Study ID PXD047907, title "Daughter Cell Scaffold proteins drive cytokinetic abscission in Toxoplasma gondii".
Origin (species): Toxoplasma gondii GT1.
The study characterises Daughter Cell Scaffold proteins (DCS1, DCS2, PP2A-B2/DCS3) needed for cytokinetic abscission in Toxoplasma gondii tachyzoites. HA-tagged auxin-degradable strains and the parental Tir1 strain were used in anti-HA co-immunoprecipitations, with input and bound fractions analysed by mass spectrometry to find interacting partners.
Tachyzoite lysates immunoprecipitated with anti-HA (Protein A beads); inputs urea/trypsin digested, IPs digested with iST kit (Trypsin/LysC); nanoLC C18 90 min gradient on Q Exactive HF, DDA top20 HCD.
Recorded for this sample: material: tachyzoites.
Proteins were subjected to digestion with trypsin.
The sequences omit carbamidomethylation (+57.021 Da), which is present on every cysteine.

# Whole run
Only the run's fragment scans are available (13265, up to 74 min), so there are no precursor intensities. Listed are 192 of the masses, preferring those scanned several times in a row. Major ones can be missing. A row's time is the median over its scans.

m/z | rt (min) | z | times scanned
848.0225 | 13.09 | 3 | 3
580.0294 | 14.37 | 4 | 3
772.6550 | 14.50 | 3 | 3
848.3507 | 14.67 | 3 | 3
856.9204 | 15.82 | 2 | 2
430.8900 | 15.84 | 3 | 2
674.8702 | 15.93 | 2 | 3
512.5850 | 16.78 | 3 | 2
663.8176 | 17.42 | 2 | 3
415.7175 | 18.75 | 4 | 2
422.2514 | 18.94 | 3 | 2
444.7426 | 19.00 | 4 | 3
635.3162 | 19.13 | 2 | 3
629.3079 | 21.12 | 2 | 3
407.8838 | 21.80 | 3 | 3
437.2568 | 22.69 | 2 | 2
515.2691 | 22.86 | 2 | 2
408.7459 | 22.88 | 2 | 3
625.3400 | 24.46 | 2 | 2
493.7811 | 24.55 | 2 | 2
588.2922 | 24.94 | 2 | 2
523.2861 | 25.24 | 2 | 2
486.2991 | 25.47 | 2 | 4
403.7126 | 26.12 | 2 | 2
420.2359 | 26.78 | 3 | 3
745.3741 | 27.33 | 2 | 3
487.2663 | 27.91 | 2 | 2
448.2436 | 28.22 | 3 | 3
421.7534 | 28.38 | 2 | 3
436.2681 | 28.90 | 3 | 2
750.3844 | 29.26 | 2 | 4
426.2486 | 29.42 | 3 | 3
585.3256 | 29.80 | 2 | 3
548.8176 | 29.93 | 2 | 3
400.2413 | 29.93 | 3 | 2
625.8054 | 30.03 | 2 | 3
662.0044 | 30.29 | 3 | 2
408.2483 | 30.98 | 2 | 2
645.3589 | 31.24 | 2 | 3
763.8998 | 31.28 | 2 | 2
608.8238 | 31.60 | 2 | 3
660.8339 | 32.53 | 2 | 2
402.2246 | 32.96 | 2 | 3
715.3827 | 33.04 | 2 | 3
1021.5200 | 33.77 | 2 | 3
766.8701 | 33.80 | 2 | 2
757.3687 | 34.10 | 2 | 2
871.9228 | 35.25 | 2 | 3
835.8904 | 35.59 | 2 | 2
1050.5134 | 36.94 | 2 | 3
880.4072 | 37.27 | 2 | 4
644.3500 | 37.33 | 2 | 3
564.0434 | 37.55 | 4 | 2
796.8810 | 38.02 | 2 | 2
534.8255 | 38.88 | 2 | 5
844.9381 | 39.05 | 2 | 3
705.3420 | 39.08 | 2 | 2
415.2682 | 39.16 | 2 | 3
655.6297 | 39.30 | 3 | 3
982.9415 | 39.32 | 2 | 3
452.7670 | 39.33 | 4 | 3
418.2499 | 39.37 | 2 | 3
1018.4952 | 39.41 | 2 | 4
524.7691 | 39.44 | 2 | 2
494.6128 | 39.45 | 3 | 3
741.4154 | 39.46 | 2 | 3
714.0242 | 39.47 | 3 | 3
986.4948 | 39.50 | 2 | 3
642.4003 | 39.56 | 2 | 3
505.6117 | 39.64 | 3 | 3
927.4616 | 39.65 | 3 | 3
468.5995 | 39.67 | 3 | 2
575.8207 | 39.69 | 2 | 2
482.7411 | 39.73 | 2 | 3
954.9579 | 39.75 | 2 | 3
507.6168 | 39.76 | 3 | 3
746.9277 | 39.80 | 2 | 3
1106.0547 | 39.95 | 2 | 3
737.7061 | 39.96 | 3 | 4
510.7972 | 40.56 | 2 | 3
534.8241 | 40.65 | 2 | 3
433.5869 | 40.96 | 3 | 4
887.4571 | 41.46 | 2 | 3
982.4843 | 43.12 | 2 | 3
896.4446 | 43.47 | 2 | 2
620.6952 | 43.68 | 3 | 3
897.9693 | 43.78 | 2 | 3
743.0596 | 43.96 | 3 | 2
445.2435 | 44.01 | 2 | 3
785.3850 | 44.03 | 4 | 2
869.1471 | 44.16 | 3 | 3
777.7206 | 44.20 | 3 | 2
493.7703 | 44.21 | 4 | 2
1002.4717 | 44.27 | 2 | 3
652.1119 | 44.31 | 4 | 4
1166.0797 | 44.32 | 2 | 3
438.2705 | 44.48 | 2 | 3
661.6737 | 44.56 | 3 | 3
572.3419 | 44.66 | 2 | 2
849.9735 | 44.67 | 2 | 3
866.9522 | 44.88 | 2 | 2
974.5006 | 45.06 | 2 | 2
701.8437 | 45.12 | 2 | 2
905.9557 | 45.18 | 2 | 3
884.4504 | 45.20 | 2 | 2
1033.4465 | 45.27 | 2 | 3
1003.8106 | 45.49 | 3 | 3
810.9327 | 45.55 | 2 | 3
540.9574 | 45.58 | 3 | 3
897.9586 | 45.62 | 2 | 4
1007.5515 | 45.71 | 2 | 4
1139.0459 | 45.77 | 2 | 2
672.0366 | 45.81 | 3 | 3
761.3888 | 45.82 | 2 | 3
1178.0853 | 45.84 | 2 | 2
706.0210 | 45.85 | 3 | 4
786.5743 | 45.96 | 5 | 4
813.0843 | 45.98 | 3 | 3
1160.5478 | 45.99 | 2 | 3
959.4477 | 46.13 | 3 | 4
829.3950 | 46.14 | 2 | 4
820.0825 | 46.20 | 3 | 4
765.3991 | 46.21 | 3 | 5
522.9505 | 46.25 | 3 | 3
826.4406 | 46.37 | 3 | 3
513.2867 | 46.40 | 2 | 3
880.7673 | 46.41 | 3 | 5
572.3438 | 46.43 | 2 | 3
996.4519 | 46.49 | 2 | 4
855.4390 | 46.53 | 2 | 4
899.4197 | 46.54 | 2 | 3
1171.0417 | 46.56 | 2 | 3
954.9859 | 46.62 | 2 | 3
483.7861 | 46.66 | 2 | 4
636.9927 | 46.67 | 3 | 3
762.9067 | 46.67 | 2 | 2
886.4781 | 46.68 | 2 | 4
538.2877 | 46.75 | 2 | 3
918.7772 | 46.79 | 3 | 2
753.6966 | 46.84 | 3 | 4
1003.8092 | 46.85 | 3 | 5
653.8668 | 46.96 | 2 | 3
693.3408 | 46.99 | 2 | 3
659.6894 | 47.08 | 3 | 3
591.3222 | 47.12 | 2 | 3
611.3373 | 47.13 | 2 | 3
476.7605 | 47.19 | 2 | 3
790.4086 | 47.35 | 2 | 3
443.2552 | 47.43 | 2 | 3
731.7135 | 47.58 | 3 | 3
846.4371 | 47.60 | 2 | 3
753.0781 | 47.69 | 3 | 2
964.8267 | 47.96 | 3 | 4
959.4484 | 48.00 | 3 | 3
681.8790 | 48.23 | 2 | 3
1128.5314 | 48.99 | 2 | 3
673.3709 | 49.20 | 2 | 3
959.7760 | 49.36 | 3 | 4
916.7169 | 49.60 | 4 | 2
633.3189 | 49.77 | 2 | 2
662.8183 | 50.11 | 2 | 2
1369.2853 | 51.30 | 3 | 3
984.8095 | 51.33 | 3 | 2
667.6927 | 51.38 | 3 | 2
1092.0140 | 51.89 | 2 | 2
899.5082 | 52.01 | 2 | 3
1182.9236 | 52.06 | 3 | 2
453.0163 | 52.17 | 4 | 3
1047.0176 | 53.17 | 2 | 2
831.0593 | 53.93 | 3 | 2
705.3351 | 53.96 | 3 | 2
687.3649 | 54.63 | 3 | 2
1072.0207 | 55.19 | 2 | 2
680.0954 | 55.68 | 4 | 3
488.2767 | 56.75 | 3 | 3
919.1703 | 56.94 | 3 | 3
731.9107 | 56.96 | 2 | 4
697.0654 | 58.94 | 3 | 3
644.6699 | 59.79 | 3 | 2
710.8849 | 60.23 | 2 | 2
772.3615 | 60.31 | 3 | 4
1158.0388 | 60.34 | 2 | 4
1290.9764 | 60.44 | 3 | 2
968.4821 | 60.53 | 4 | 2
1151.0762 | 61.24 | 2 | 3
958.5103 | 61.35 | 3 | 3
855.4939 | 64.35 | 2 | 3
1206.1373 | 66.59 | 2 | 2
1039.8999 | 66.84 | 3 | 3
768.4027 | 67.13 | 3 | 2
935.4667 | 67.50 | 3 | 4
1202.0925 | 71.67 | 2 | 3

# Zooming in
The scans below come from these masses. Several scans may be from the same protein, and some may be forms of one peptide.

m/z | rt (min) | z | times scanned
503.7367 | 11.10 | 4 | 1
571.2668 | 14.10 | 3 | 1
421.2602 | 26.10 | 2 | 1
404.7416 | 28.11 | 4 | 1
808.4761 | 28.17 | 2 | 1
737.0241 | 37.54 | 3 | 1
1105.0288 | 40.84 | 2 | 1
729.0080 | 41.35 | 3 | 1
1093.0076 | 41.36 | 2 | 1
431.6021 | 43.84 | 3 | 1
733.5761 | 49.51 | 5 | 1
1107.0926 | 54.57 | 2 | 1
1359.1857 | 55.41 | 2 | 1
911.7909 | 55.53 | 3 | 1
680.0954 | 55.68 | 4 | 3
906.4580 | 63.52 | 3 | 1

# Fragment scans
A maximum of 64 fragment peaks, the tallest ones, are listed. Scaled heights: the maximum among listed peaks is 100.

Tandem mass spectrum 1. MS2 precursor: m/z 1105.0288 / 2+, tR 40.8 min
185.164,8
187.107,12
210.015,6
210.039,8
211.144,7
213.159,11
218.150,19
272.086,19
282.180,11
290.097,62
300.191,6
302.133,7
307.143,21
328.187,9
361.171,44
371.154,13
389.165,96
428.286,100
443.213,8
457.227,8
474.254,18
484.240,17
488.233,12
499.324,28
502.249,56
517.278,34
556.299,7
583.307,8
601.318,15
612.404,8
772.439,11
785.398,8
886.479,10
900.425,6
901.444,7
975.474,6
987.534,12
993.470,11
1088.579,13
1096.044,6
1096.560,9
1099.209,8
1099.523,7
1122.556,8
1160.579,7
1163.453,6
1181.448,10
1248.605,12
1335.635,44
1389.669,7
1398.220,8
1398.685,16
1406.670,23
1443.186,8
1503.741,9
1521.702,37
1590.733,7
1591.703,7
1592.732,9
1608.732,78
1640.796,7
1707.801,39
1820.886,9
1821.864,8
Leading candidate: SSDVIVSN(+0.98)ASCTTNCLAPLAK (high, 99%)
From: Glyceraldehyde-3-phosphate dehydrogenase (TGGT1_289690, S7UQ54)
Annotation: {"218.150": "y2", "428.286": "y4", "499.324": "y5", "612.404": "y6", "772.439": "y7", "886.479": "y8", "987.534": "y9", "1088.579": "y10", "1248.605": "y11", "1335.635": "y12", "1406.670": "y13", "1521.702": "y14", "1608.732": "y15", "1707.801": "y16", "1820.886": "y17", "290.097": "b3", "389.165": "b4", "502.249": "b5", "601.318": "b6", "1590.733": "y15-18", "1591.703": "y15-17", "272.086": "b3-18", "371.154": "b4-18", "484.240": "b5-18", "583.307": "b6-18", "361.171": "a4", "474.254": "a5", "185.164": "internal VI-28", "187.107": "internal VS", "211.144": "internal PL", "213.159": "internal VI", "282.180": "internal LAP", "300.191": "internal IVS", "302.133": "internal SDV", "328.187": "internal DVI"}

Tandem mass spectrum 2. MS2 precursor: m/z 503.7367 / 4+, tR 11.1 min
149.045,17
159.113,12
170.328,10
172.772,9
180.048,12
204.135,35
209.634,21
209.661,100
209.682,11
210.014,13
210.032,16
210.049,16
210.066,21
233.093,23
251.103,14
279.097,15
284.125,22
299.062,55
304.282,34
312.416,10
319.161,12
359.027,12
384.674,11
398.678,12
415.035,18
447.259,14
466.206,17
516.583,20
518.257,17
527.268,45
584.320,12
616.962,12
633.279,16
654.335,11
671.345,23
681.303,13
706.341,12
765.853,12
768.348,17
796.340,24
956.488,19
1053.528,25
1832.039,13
Leading candidate: YDSVHGHYPGEVSHKDGK (high, 99%)
From: Glyceraldehyde-3-phosphate dehydrogenase (TGGT1_289690, S7UQ54)
Annotation: {"204.135": "y2", "319.161": "y3", "447.259": "y4", "584.320": "y5", "671.345": "y6", "956.488": "y9", "1053.528": "y10", "527.268": "y10^2+", "516.583": "y14^3+", "616.962": "y17^3+", "279.097": "b2", "796.340": "b7", "398.678": "b7^2+", "518.257": "y10-18^2+", "765.853": "y14-17^2+", "251.103": "a2", "768.348": "a7", "284.125": "internal PGE"}

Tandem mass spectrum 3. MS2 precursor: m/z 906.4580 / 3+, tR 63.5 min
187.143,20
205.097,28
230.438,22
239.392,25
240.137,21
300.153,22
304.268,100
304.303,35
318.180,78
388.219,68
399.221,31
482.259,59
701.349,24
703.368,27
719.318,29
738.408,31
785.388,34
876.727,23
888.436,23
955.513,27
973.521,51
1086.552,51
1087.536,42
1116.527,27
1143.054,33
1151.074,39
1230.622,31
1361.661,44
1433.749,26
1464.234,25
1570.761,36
Leading candidate: FGIVEGLMTTVHAMTANQLTVDGPSK (fairly high, 90%)
From: Glyceraldehyde-3-phosphate dehydrogenase (TGGT1_289690, S7UQ54)
Annotation: {"388.219": "y4", "703.368": "y7", "1230.622": "y12", "1361.661": "y13", "785.388": "y15^2+", "1086.552": "y21^2+", "1151.074": "y22^2+", "205.097": "b2", "318.180": "b3", "1570.761": "b15-18", "300.153": "internal EGL", "399.221": "internal GIVE"}

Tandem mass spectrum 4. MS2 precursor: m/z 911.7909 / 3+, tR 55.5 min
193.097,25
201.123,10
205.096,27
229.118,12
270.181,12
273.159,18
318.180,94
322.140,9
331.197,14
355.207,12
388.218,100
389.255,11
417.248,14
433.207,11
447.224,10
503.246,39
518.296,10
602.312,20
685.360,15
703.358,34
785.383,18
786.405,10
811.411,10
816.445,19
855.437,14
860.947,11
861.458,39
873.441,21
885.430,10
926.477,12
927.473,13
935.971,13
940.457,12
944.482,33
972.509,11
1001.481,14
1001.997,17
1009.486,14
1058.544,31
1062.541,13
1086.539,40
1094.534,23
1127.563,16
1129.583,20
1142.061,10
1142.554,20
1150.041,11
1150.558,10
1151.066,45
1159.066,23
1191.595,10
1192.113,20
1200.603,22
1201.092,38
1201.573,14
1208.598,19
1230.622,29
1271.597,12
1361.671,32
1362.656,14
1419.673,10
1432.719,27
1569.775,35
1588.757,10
Against scan 3, the neutral mass is about 16.00 Da heavier. The peaks in common include scan 3's b2, b3, y4, y7, y12, y13 and y15^2+. Moved by the same mass, divided by the ion's charge: scan 3's y21^2+ to 1094.534, y22^2+ to 1159.066.
Leading candidate: FGIVEGLM(+15.99)TTVHAMTANQLTVDGPSK (high, 99%)
From: Glyceraldehyde-3-phosphate dehydrogenase (TGGT1_289690, S7UQ54)
Annotation: {"331.197": "y3", "388.218": "y4", "503.246": "y5", "602.312": "y6", "703.358": "y7", "816.445": "y8", "1058.544": "y10", "1129.583": "y11", "1230.622": "y12", "1361.671": "y13", "1432.719": "y14", "1569.775": "y15", "785.383": "y15^2+", "935.971": "y18^2+", "1009.486": "y19^2+", "1094.534": "y21^2+", "1159.066": "y22^2+", "1208.598": "y23^2+", "205.096": "b2", "318.180": "b3", "417.248": "b4", "927.473": "y9-17", "1062.541": "y21-64^2+", "1150.041": "y22-18^2+", "1150.558": "y22-17^2+", "389.255": "a4", "201.123": "internal TV", "229.118": "internal VE", "270.181": "internal GIV"}

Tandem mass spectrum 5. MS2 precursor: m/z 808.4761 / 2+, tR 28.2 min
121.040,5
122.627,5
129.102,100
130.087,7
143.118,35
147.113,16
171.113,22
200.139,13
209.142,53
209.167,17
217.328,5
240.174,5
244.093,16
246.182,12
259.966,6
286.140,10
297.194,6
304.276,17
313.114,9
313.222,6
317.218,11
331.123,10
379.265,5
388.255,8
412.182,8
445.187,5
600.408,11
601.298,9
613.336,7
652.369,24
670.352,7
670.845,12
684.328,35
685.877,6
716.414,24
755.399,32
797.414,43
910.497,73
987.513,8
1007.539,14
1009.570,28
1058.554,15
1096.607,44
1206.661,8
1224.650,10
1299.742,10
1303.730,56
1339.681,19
Leading candidate: LAKPAKYEDIVAAVK (high, 99%)
From: Glyceraldehyde-3-phosphate dehydrogenase (TGGT1_289690, S7UQ54)
Annotation: {"147.113": "y1", "246.182": "y2", "317.218": "y3", "388.255": "y4", "600.408": "y6", "1007.539": "y9", "1206.661": "y11", "1303.730": "y12", "652.369": "y12^2+", "716.414": "y13^2+", "313.222": "b3", "1299.742": "b12", "685.877": "b13^2+", "129.102": "y1-18", "130.087": "y1-17", "297.194": "internal AKP"}

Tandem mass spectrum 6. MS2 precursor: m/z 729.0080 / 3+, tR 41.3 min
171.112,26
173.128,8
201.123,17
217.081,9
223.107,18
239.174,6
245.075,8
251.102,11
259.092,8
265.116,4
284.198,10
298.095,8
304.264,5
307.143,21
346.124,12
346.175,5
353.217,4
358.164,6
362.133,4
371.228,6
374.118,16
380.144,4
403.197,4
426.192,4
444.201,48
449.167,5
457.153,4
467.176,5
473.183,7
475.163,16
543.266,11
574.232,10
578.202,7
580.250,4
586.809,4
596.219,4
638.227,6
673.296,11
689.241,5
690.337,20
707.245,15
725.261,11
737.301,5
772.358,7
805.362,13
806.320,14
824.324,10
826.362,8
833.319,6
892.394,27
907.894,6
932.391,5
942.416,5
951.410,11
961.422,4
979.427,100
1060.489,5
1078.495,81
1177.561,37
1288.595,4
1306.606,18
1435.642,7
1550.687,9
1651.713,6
Leading candidate: GIISYTDEEVVSSDFVHCK (high, 99%)
From: Glyceraldehyde-3-phosphate dehydrogenase (TGGT1_289690, S7UQ54)
Annotation: {"307.143": "y2", "444.201": "y3", "543.266": "y4", "690.337": "y5", "805.362": "y6", "892.394": "y7", "979.427": "y8", "1078.495": "y9", "1177.561": "y10", "1306.606": "y11", "1435.642": "y12", "1550.687": "y13", "1651.713": "y14", "826.362": "y14^2+", "907.894": "y15^2+", "951.410": "y16^2+", "171.112": "b2", "284.198": "b3", "371.228": "b4", "426.192": "y3-18", "961.422": "y8-18", "1060.489": "y9-18", "1288.595": "y11-18", "353.217": "b4-18", "173.128": "internal IS-28", "201.123": "internal IS", "217.081": "internal TD", "223.107": "internal SY-28", "245.075": "internal DE", "251.102": "internal SY", "259.092": "internal EE", "265.116": "internal YT", "298.095": "internal HC", "346.124": "internal TDE", "362.133": "internal YTD-18", "374.118": "internal DEE", "380.144": "internal YTD", "467.176": "internal SYTD", "473.183": "internal DEEV", "475.163": "internal TDEE"}

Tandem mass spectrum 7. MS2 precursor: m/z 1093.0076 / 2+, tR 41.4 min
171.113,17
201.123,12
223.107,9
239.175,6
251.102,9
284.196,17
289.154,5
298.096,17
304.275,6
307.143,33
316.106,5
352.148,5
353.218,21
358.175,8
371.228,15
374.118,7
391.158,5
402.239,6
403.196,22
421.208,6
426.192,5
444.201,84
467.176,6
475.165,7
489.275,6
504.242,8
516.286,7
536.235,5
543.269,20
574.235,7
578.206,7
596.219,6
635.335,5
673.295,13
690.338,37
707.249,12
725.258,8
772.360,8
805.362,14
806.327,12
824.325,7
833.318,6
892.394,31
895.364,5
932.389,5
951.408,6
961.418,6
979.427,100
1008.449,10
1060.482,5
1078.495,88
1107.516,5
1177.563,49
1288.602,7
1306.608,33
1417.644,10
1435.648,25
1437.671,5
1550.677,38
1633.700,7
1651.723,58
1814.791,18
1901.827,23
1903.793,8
The same neutral mass as scan 6, in a different charge state and at about the same time. The peaks in common include scan 6's y8, y9, y10, y11, y12, y13, y14 and y16^2+.
Leading candidate: GIISYTDEEVVSSDFVHCK (high, 99%)
From: Glyceraldehyde-3-phosphate dehydrogenase (TGGT1_289690, S7UQ54)
Annotation: {"307.143": "y2", "444.201": "y3", "543.269": "y4", "690.338": "y5", "805.362": "y6", "892.394": "y7", "979.427": "y8", "1078.495": "y9", "1177.563": "y10", "1306.608": "y11", "1435.648": "y12", "1550.677": "y13", "1651.723": "y14", "1814.791": "y15", "1901.827": "y16", "951.408": "y16^2+", "171.113": "b2", "284.196": "b3", "371.228": "b4", "635.335": "b6", "1008.449": "b9", "1107.516": "b10", "426.192": "y3-18", "961.418": "y8-18", "1060.482": "y9-18", "1288.602": "y11-18", "1417.644": "y12-18", "1633.700": "y14-18", "353.218": "b4-18", "201.123": "internal IS", "223.107": "internal SY-28", "251.102": "internal SY", "298.096": "internal HC", "352.148": "internal SYT", "374.118": "internal DEE", "467.176": "internal SYTD", "475.165": "internal TDEE"}

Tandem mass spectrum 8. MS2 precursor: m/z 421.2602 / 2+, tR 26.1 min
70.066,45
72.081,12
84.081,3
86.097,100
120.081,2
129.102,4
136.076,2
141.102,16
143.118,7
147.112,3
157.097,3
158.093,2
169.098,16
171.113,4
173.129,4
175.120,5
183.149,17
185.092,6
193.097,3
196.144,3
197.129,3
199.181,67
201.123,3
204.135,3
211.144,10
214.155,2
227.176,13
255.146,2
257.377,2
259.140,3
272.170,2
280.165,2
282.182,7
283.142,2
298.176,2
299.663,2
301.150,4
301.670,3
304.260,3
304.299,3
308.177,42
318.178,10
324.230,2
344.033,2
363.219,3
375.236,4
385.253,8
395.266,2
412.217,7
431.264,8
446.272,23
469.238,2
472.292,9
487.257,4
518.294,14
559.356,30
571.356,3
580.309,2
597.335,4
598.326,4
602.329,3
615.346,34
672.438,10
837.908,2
Leading candidate: IIPSLNGK (high, 99%)
From: Glyceraldehyde-3-phosphate dehydrogenase (TGGT1_289690, S7UQ54)
Annotation: {"147.112": "y1", "204.135": "y2", "318.178": "y3", "431.264": "y4", "518.294": "y5", "615.346": "y6", "308.177": "y6^2+", "227.176": "b2", "324.230": "b3", "129.102": "y1-18", "301.150": "y3-17", "597.335": "y6-18", "598.326": "y6-17", "299.663": "y6-17^2+", "199.181": "a2", "157.097": "internal PS-28", "173.129": "internal SL-28", "183.149": "internal IP-28", "185.092": "internal PS", "201.123": "internal SL", "211.144": "internal IP", "280.165": "internal IPS-18", "298.176": "internal IPS", "412.217": "internal PSLN", "469.238": "internal PSLNG", "70.066": "P immonium", "84.081": "K-17 immonium", "86.097": "L/I immonium"}
Further peaks fit a co-eluting peptide: APIIAVTR/2 at m/z 420.77, with b2 169.098, y1 175.120, b3 282.182, y3 375.236, b4 395.266, y4 446.272, y5 559.356, y6 672.438

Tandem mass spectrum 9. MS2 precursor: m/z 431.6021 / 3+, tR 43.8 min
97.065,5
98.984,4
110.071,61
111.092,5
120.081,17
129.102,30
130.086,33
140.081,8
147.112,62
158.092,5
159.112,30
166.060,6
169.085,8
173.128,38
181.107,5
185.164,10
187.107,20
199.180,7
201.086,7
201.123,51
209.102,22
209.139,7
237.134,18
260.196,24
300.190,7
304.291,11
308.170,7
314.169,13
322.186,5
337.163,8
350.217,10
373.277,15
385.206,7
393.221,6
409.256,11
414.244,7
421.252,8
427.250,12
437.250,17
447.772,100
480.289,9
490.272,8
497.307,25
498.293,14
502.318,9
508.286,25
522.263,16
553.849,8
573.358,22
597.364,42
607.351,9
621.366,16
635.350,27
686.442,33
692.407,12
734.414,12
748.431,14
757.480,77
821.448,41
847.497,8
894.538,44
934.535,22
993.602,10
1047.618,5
Leading candidate: VSLVHAIAELIK (high, 99%)
From: Proteasome non-ATPase 26S subunit (TGGT1_306910, S7USY0)
Annotation: {"147.112": "y1", "260.196": "y2", "373.277": "y3", "502.318": "y4", "573.358": "y5", "686.442": "y6", "757.480": "y7", "894.538": "y8", "447.772": "y8^2+", "993.602": "y9", "497.307": "y9^2+", "553.849": "y10^2+", "597.364": "y11^2+", "187.107": "b2", "300.190": "b3", "607.351": "b6", "129.102": "y1-18", "130.086": "y1-17", "159.112": "a2", "173.128": "internal SL-28", "181.107": "internal HA-28", "201.086": "internal AE", "201.123": "internal SL", "209.102": "internal HA", "209.139": "internal VH-28", "237.134": "internal VH", "308.170": "internal VHA", "314.169": "internal IAE", "322.186": "internal HAI", "350.217": "internal LVH", "385.206": "internal AIAE", "393.221": "internal HAIA", "421.252": "internal LVHA", "427.250": "internal IAEL", "437.250": "internal SLVH", "110.071": "H immonium"}

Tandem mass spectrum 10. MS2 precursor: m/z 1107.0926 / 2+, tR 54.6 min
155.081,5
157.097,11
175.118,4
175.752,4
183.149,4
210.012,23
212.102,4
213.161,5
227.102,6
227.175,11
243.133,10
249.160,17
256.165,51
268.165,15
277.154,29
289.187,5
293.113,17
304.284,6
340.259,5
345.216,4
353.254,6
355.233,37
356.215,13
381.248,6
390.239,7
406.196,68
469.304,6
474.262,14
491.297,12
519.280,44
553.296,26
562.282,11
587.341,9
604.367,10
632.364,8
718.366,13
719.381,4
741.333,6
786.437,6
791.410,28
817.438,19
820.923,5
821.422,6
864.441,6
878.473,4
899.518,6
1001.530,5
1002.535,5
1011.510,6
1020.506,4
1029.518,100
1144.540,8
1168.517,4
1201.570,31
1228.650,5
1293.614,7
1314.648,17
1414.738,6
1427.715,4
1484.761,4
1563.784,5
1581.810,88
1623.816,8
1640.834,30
Leading candidate: LYELLPGLLGDPDVGVASDAAK (high, 99%)
From: Proteasome non-ATPase 26S subunit (TGGT1_306910, S7USY0)
Annotation: {"289.187": "y3", "562.282": "y6", "718.366": "y8", "817.438": "y9", "1029.518": "y11", "1144.540": "y12", "1201.570": "y13", "1314.648": "y14", "1484.761": "y16", "1581.810": "y17", "791.410": "y17^2+", "277.154": "b2", "406.196": "b3", "519.280": "b4", "632.364": "b5", "786.437": "b7", "899.518": "b8", "1011.510": "y11-18", "1563.784": "y17-18", "249.160": "a2", "604.367": "a5", "155.081": "internal PG", "157.097": "internal VG", "227.175": "internal LL", "243.133": "internal EL", "256.165": "internal VGV", "268.165": "internal LPG", "293.113": "internal YE", "356.215": "internal ELL", "381.248": "internal LLPG", "553.296": "internal PGLLGD"}

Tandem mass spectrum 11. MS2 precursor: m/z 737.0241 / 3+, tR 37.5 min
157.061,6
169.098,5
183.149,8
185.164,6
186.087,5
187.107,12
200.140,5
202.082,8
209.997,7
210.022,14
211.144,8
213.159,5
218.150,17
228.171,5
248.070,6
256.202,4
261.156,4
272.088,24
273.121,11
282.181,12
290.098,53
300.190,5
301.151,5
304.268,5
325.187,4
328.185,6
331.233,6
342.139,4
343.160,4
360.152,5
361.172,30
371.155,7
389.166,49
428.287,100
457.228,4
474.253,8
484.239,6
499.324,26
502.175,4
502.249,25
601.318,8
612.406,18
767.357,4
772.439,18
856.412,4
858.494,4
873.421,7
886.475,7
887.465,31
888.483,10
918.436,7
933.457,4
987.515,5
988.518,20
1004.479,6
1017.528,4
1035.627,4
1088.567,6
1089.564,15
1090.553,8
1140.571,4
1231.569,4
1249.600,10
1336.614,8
Same neutral mass as scan 1, at another charge, but 3 min earlier. A modification may sit on another residue here, which would move the fragments between the two sites. The peaks in common include scan 1's b4, b5, b6, y2, y4, y5, y6 and y7.
Leading candidate: SSDVIVSNASCTTN(+0.98)CLAPLAK (high, 99%)
From: Glyceraldehyde-3-phosphate dehydrogenase (TGGT1_289690, S7UQ54)
Annotation: {"218.150": "y2", "331.233": "y3", "428.287": "y4", "499.324": "y5", "612.406": "y6", "772.439": "y7", "887.465": "y8", "988.518": "y9", "1089.564": "y10", "1249.600": "y11", "1336.614": "y12", "290.098": "b3", "389.166": "b4", "502.249": "b5", "601.318": "b6", "873.421": "b9", "200.140": "y2-18", "1231.569": "y11-18", "157.061": "b2-18", "272.088": "b3-18", "371.155": "b4-18", "484.239": "b5-18", "856.412": "b9-17", "361.172": "a4", "474.253": "a5", "169.098": "internal AP", "183.149": "internal PL-28", "185.164": "internal VI-28", "186.087": "internal NA", "187.107": "internal VS", "202.082": "internal SN", "211.144": "internal PL", "213.159": "internal VI", "248.070": "internal SC", "273.121": "internal SNA", "282.181": "internal LAP", "300.190": "internal IVS", "301.151": "internal VSN", "328.185": "internal DVI", "360.152": "internal SNAS"}

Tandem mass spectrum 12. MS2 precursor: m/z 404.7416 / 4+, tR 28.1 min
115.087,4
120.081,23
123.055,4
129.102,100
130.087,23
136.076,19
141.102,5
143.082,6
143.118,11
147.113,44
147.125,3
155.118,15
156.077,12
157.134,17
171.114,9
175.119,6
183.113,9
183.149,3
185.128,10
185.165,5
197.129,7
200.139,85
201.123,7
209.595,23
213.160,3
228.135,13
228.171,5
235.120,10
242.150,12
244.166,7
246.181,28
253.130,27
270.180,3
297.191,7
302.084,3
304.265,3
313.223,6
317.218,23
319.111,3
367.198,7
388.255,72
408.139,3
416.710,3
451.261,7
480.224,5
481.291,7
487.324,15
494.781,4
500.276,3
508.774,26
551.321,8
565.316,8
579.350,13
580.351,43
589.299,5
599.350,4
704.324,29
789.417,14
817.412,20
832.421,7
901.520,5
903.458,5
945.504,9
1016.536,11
Same neutral mass as scan 5, at another charge and at about the same time. Recurring here: that scan's b3, y1, y2, y3 and y4.
Leading candidate: LAKPAKYEDIVAAVK (high, 99%)
From: Glyceraldehyde-3-phosphate dehydrogenase (TGGT1_289690, S7UQ54)
Annotation: {"147.113": "y1", "246.181": "y2", "317.218": "y3", "388.255": "y4", "487.324": "y5", "244.166": "y5^2+", "185.128": "b2", "313.223": "b3", "901.520": "b8", "451.261": "b8^2+", "1016.536": "b9", "508.774": "b9^2+", "565.316": "b10^2+", "129.102": "y1-18", "130.087": "y1-17", "228.171": "y2-18", "197.129": "b4-17^2+", "157.134": "a2", "242.150": "internal VAA", "297.191": "internal AKP", "408.139": "internal YED", "589.299": "internal PAKYE", "704.324": "internal PAKYED", "136.076": "Y immonium"}

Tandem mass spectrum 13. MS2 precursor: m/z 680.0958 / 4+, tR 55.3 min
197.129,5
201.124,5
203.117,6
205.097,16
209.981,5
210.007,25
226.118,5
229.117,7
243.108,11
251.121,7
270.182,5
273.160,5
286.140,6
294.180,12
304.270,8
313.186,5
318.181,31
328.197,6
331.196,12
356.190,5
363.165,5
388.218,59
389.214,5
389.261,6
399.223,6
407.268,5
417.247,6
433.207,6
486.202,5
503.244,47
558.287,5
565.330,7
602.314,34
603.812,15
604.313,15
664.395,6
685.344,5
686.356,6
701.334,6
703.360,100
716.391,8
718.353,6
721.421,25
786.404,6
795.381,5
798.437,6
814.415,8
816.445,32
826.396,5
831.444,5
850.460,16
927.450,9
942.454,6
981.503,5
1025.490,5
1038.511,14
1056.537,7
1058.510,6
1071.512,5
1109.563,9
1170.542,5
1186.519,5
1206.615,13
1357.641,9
Same neutral mass as scan 3, in a different charge state, but 8 min earlier. Recurring here: scan 3's b2, b3, y4 and y7.
Leading candidate: FGIVEGLMTTVHAMTANQLTVDGPSK (fairly high, 90%)
From: Glyceraldehyde-3-phosphate dehydrogenase (TGGT1_289690, S7UQ54)
Annotation: {"331.196": "y3", "388.218": "y4", "503.244": "y5", "602.314": "y6", "703.360": "y7", "816.445": "y8", "205.097": "b2", "318.181": "b3", "417.247": "b4", "716.391": "b7", "313.186": "y3-18", "685.344": "y7-18", "798.437": "y8-18", "927.450": "y18-17^2+", "942.454": "b18-18^2+", "201.124": "internal TV", "229.117": "internal VE", "243.108": "internal NQ", "270.182": "internal GIV", "286.140": "internal VEG", "356.190": "internal NQL", "399.223": "internal GIVE", "433.207": "internal MTTV"}

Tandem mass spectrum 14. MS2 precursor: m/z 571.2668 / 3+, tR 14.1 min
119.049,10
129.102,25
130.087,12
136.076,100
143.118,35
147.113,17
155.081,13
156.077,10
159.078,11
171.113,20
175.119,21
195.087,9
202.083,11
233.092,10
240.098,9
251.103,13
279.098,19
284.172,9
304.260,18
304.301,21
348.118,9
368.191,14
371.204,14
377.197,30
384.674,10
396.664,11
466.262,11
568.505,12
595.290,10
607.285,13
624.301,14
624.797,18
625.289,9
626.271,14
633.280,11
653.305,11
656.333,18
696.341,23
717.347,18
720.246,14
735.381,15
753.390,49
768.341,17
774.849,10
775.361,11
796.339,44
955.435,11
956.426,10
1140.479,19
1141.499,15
Compared with scan 2, the neutral mass is about 300.14 Da lighter. The peaks in common include scan 2's b2 and b7. Shifted by that mass, divided by the ion's charge: that scan's y6 to 371.204 (y3 here), y9 to 656.333 (y6 here), y10 to 753.390 (y7 here), y10^2+ to 377.197 (y7^2+ here).
Leading candidate: YDSVHGHYPGEVSHK (high, 99%)
From: Glyceraldehyde-3-phosphate dehydrogenase (TGGT1_289690, S7UQ54)
Annotation: {"147.113": "y1", "284.172": "y2", "371.204": "y3", "656.333": "y6", "753.390": "y7", "377.197": "y7^2+", "624.301": "y11^2+", "717.347": "y13^2+", "279.098": "b2", "796.339": "b7", "129.102": "y1-18", "130.087": "y1-17", "735.381": "y7-18", "368.191": "y7-18^2+", "348.118": "b3-18", "251.103": "a2", "768.341": "a7", "155.081": "internal PG", "195.087": "internal HG", "607.285": "internal PGEVSH", "136.076": "Y immonium", "624.797": "y11^2+ 13C"}

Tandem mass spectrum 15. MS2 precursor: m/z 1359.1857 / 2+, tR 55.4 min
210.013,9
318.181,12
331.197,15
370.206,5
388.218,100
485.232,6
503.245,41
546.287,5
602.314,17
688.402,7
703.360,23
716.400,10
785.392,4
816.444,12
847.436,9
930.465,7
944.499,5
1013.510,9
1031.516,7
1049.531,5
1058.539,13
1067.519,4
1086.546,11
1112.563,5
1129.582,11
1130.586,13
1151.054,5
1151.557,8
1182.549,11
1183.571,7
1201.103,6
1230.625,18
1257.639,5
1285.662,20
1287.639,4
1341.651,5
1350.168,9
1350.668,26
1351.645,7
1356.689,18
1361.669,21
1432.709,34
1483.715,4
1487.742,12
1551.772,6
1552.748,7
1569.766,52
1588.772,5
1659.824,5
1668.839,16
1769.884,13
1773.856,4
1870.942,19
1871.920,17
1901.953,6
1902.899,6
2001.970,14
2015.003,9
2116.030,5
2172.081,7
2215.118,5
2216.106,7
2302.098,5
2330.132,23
Same neutral mass as scan 13, in a different charge state and at about the same time. The peaks in common include scan 13's b3, b7, y3, y4, y5, y6, y7 and y8.
Leading candidate: FGIVEGLMTTVHAMTANQLTVDGPSK (high, 99%)
From: Glyceraldehyde-3-phosphate dehydrogenase (TGGT1_289690, S7UQ54)
Annotation: {"331.197": "y3", "388.218": "y4", "503.245": "y5", "602.314": "y6", "703.360": "y7", "816.444": "y8", "944.499": "y9", "1058.539": "y10", "1129.582": "y11", "1230.625": "y12", "1361.669": "y13", "1432.709": "y14", "1569.766": "y15", "785.392": "y15^2+", "1668.839": "y16", "1769.884": "y17", "1870.942": "y18", "2001.970": "y19", "2172.081": "y21", "1086.546": "y21^2+", "1151.054": "y22^2+", "318.181": "b3", "546.287": "b5", "716.400": "b7", "847.436": "b8", "1049.531": "b10", "1285.662": "b12", "1356.689": "b13", "1487.742": "b14", "1588.772": "b15", "1659.824": "b16", "1773.856": "b17", "1901.953": "b18", "2015.003": "b19", "2116.030": "b20", "2215.118": "b21", "2330.132": "b22", "370.206": "y4-18", "485.232": "y5-18", "1112.563": "y11-17", "1551.772": "y15-18", "1552.748": "y15-17", "930.465": "b9-18", "1031.516": "b10-18", "1130.586": "b11-18", "688.402": "a7", "1350.168": "precursor-18^2+", "1350.668": "precursor-17^2+", "1151.557": "y22^2+ 13C", "2216.106": "b21 13C"}

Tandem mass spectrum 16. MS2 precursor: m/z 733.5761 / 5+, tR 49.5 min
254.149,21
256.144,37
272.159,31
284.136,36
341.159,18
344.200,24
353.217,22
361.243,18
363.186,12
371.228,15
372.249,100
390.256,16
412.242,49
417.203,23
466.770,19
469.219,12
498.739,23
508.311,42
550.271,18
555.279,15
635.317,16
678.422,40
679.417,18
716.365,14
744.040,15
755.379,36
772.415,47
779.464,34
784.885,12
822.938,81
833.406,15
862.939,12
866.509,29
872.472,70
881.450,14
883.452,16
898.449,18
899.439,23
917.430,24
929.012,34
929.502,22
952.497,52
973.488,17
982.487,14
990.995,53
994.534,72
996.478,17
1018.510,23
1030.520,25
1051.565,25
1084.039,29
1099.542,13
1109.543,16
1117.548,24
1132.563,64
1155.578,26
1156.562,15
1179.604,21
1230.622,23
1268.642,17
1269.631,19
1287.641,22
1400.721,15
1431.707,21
Leading candidate: AVTVFNEKEPTAIPWGQAGVHYICESTGIFLTK (high, 99%)
From: Glyceraldehyde-3-phosphate dehydrogenase (TGGT1_289690, S7UQ54)
Annotation: {"361.243": "y3", "508.311": "y4", "678.422": "y6", "779.464": "y7", "866.509": "y8", "1155.578": "y10", "1268.642": "y11", "1431.707": "y12", "716.365": "y12^2+", "784.885": "y13^2+", "862.939": "y15^2+", "898.449": "y16^2+", "990.995": "y18^2+", "1084.039": "y19^2+", "1132.563": "y20^2+", "755.379": "y20^3+", "272.159": "b3", "371.228": "b4", "1018.510": "b9", "1287.641": "b12", "1400.721": "b13", "982.487": "y18-17^2+", "254.149": "b3-18", "353.217": "b4-18", "1269.631": "b12-18", "635.317": "b12-18^2+", "341.159": "internal PWG", "469.219": "internal PWGQ"}

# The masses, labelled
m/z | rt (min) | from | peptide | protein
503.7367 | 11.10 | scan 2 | YDSVHGHYPGEVSHKDGK | Glyceraldehyde-3-phosphate dehydrogenase (S7UQ54)
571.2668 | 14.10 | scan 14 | YDSVHGHYPGEVSHK | Glyceraldehyde-3-phosphate dehydrogenase (S7UQ54)
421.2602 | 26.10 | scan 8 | IIPSLNGK | Glyceraldehyde-3-phosphate dehydrogenase (S7UQ54)
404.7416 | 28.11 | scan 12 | LAKPAKYEDIVAAVK | Glyceraldehyde-3-phosphate dehydrogenase (S7UQ54)
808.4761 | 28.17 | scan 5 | LAKPAKYEDIVAAVK | Glyceraldehyde-3-phosphate dehydrogenase (S7UQ54)
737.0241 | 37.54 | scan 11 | SSDVIVSNASCTTN(+0.98)CLAPLAK | Glyceraldehyde-3-phosphate dehydrogenase (S7UQ54)
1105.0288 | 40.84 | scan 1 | SSDVIVSN(+0.98)ASCTTNCLAPLAK | Glyceraldehyde-3-phosphate dehydrogenase (S7UQ54)
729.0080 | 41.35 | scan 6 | GIISYTDEEVVSSDFVHCK | Glyceraldehyde-3-phosphate dehydrogenase (S7UQ54)
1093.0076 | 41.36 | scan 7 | GIISYTDEEVVSSDFVHCK | Glyceraldehyde-3-phosphate dehydrogenase (S7UQ54)
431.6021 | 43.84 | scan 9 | VSLVHAIAELIK | Proteasome non-ATPase 26S subunit (S7USY0)
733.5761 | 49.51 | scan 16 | AVTVFNEKEPTAIPWGQAGVHYICESTGIFLTK | Glyceraldehyde-3-phosphate dehydrogenase (S7UQ54)
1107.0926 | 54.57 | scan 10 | LYELLPGLLGDPDVGVASDAAK | Proteasome non-ATPase 26S subunit (S7USY0)
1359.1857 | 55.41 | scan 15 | FGIVEGLMTTVHAMTANQLTVDGPSK | Glyceraldehyde-3-phosphate dehydrogenase (S7UQ54)
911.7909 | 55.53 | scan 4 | FGIVEGLM(+15.99)TTVHAMTANQLTVDGPSK | Glyceraldehyde-3-phosphate dehydrogenase (S7UQ54)
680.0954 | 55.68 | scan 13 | FGIVEGLMTTVHAMTANQLTVDGPSK | Glyceraldehyde-3-phosphate dehydrogenase (S7UQ54)
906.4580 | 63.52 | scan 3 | FGIVEGLMTTVHAMTANQLTVDGPSK | Glyceraldehyde-3-phosphate dehydrogenase (S7UQ54)

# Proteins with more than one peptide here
- Scans 1, 2, 3, 4, 5, 6, 7, 8, 11, 12, 13, 14, 15 and 16: 8 peptides of Glyceraldehyde-3-phosphate dehydrogenase (TGGT1_289690, S7UQ54). These scans cover residues 197-214, 221-253, 291-311, 317-342, 371-378, 400-414 and 424-442 of its 489 residues.
- Scans 9 and 10: 2 peptides of Proteasome non-ATPase 26S subunit (TGGT1_306910, S7USY0). These scans cover residues 143-164 and 286-297 of its 520 residues.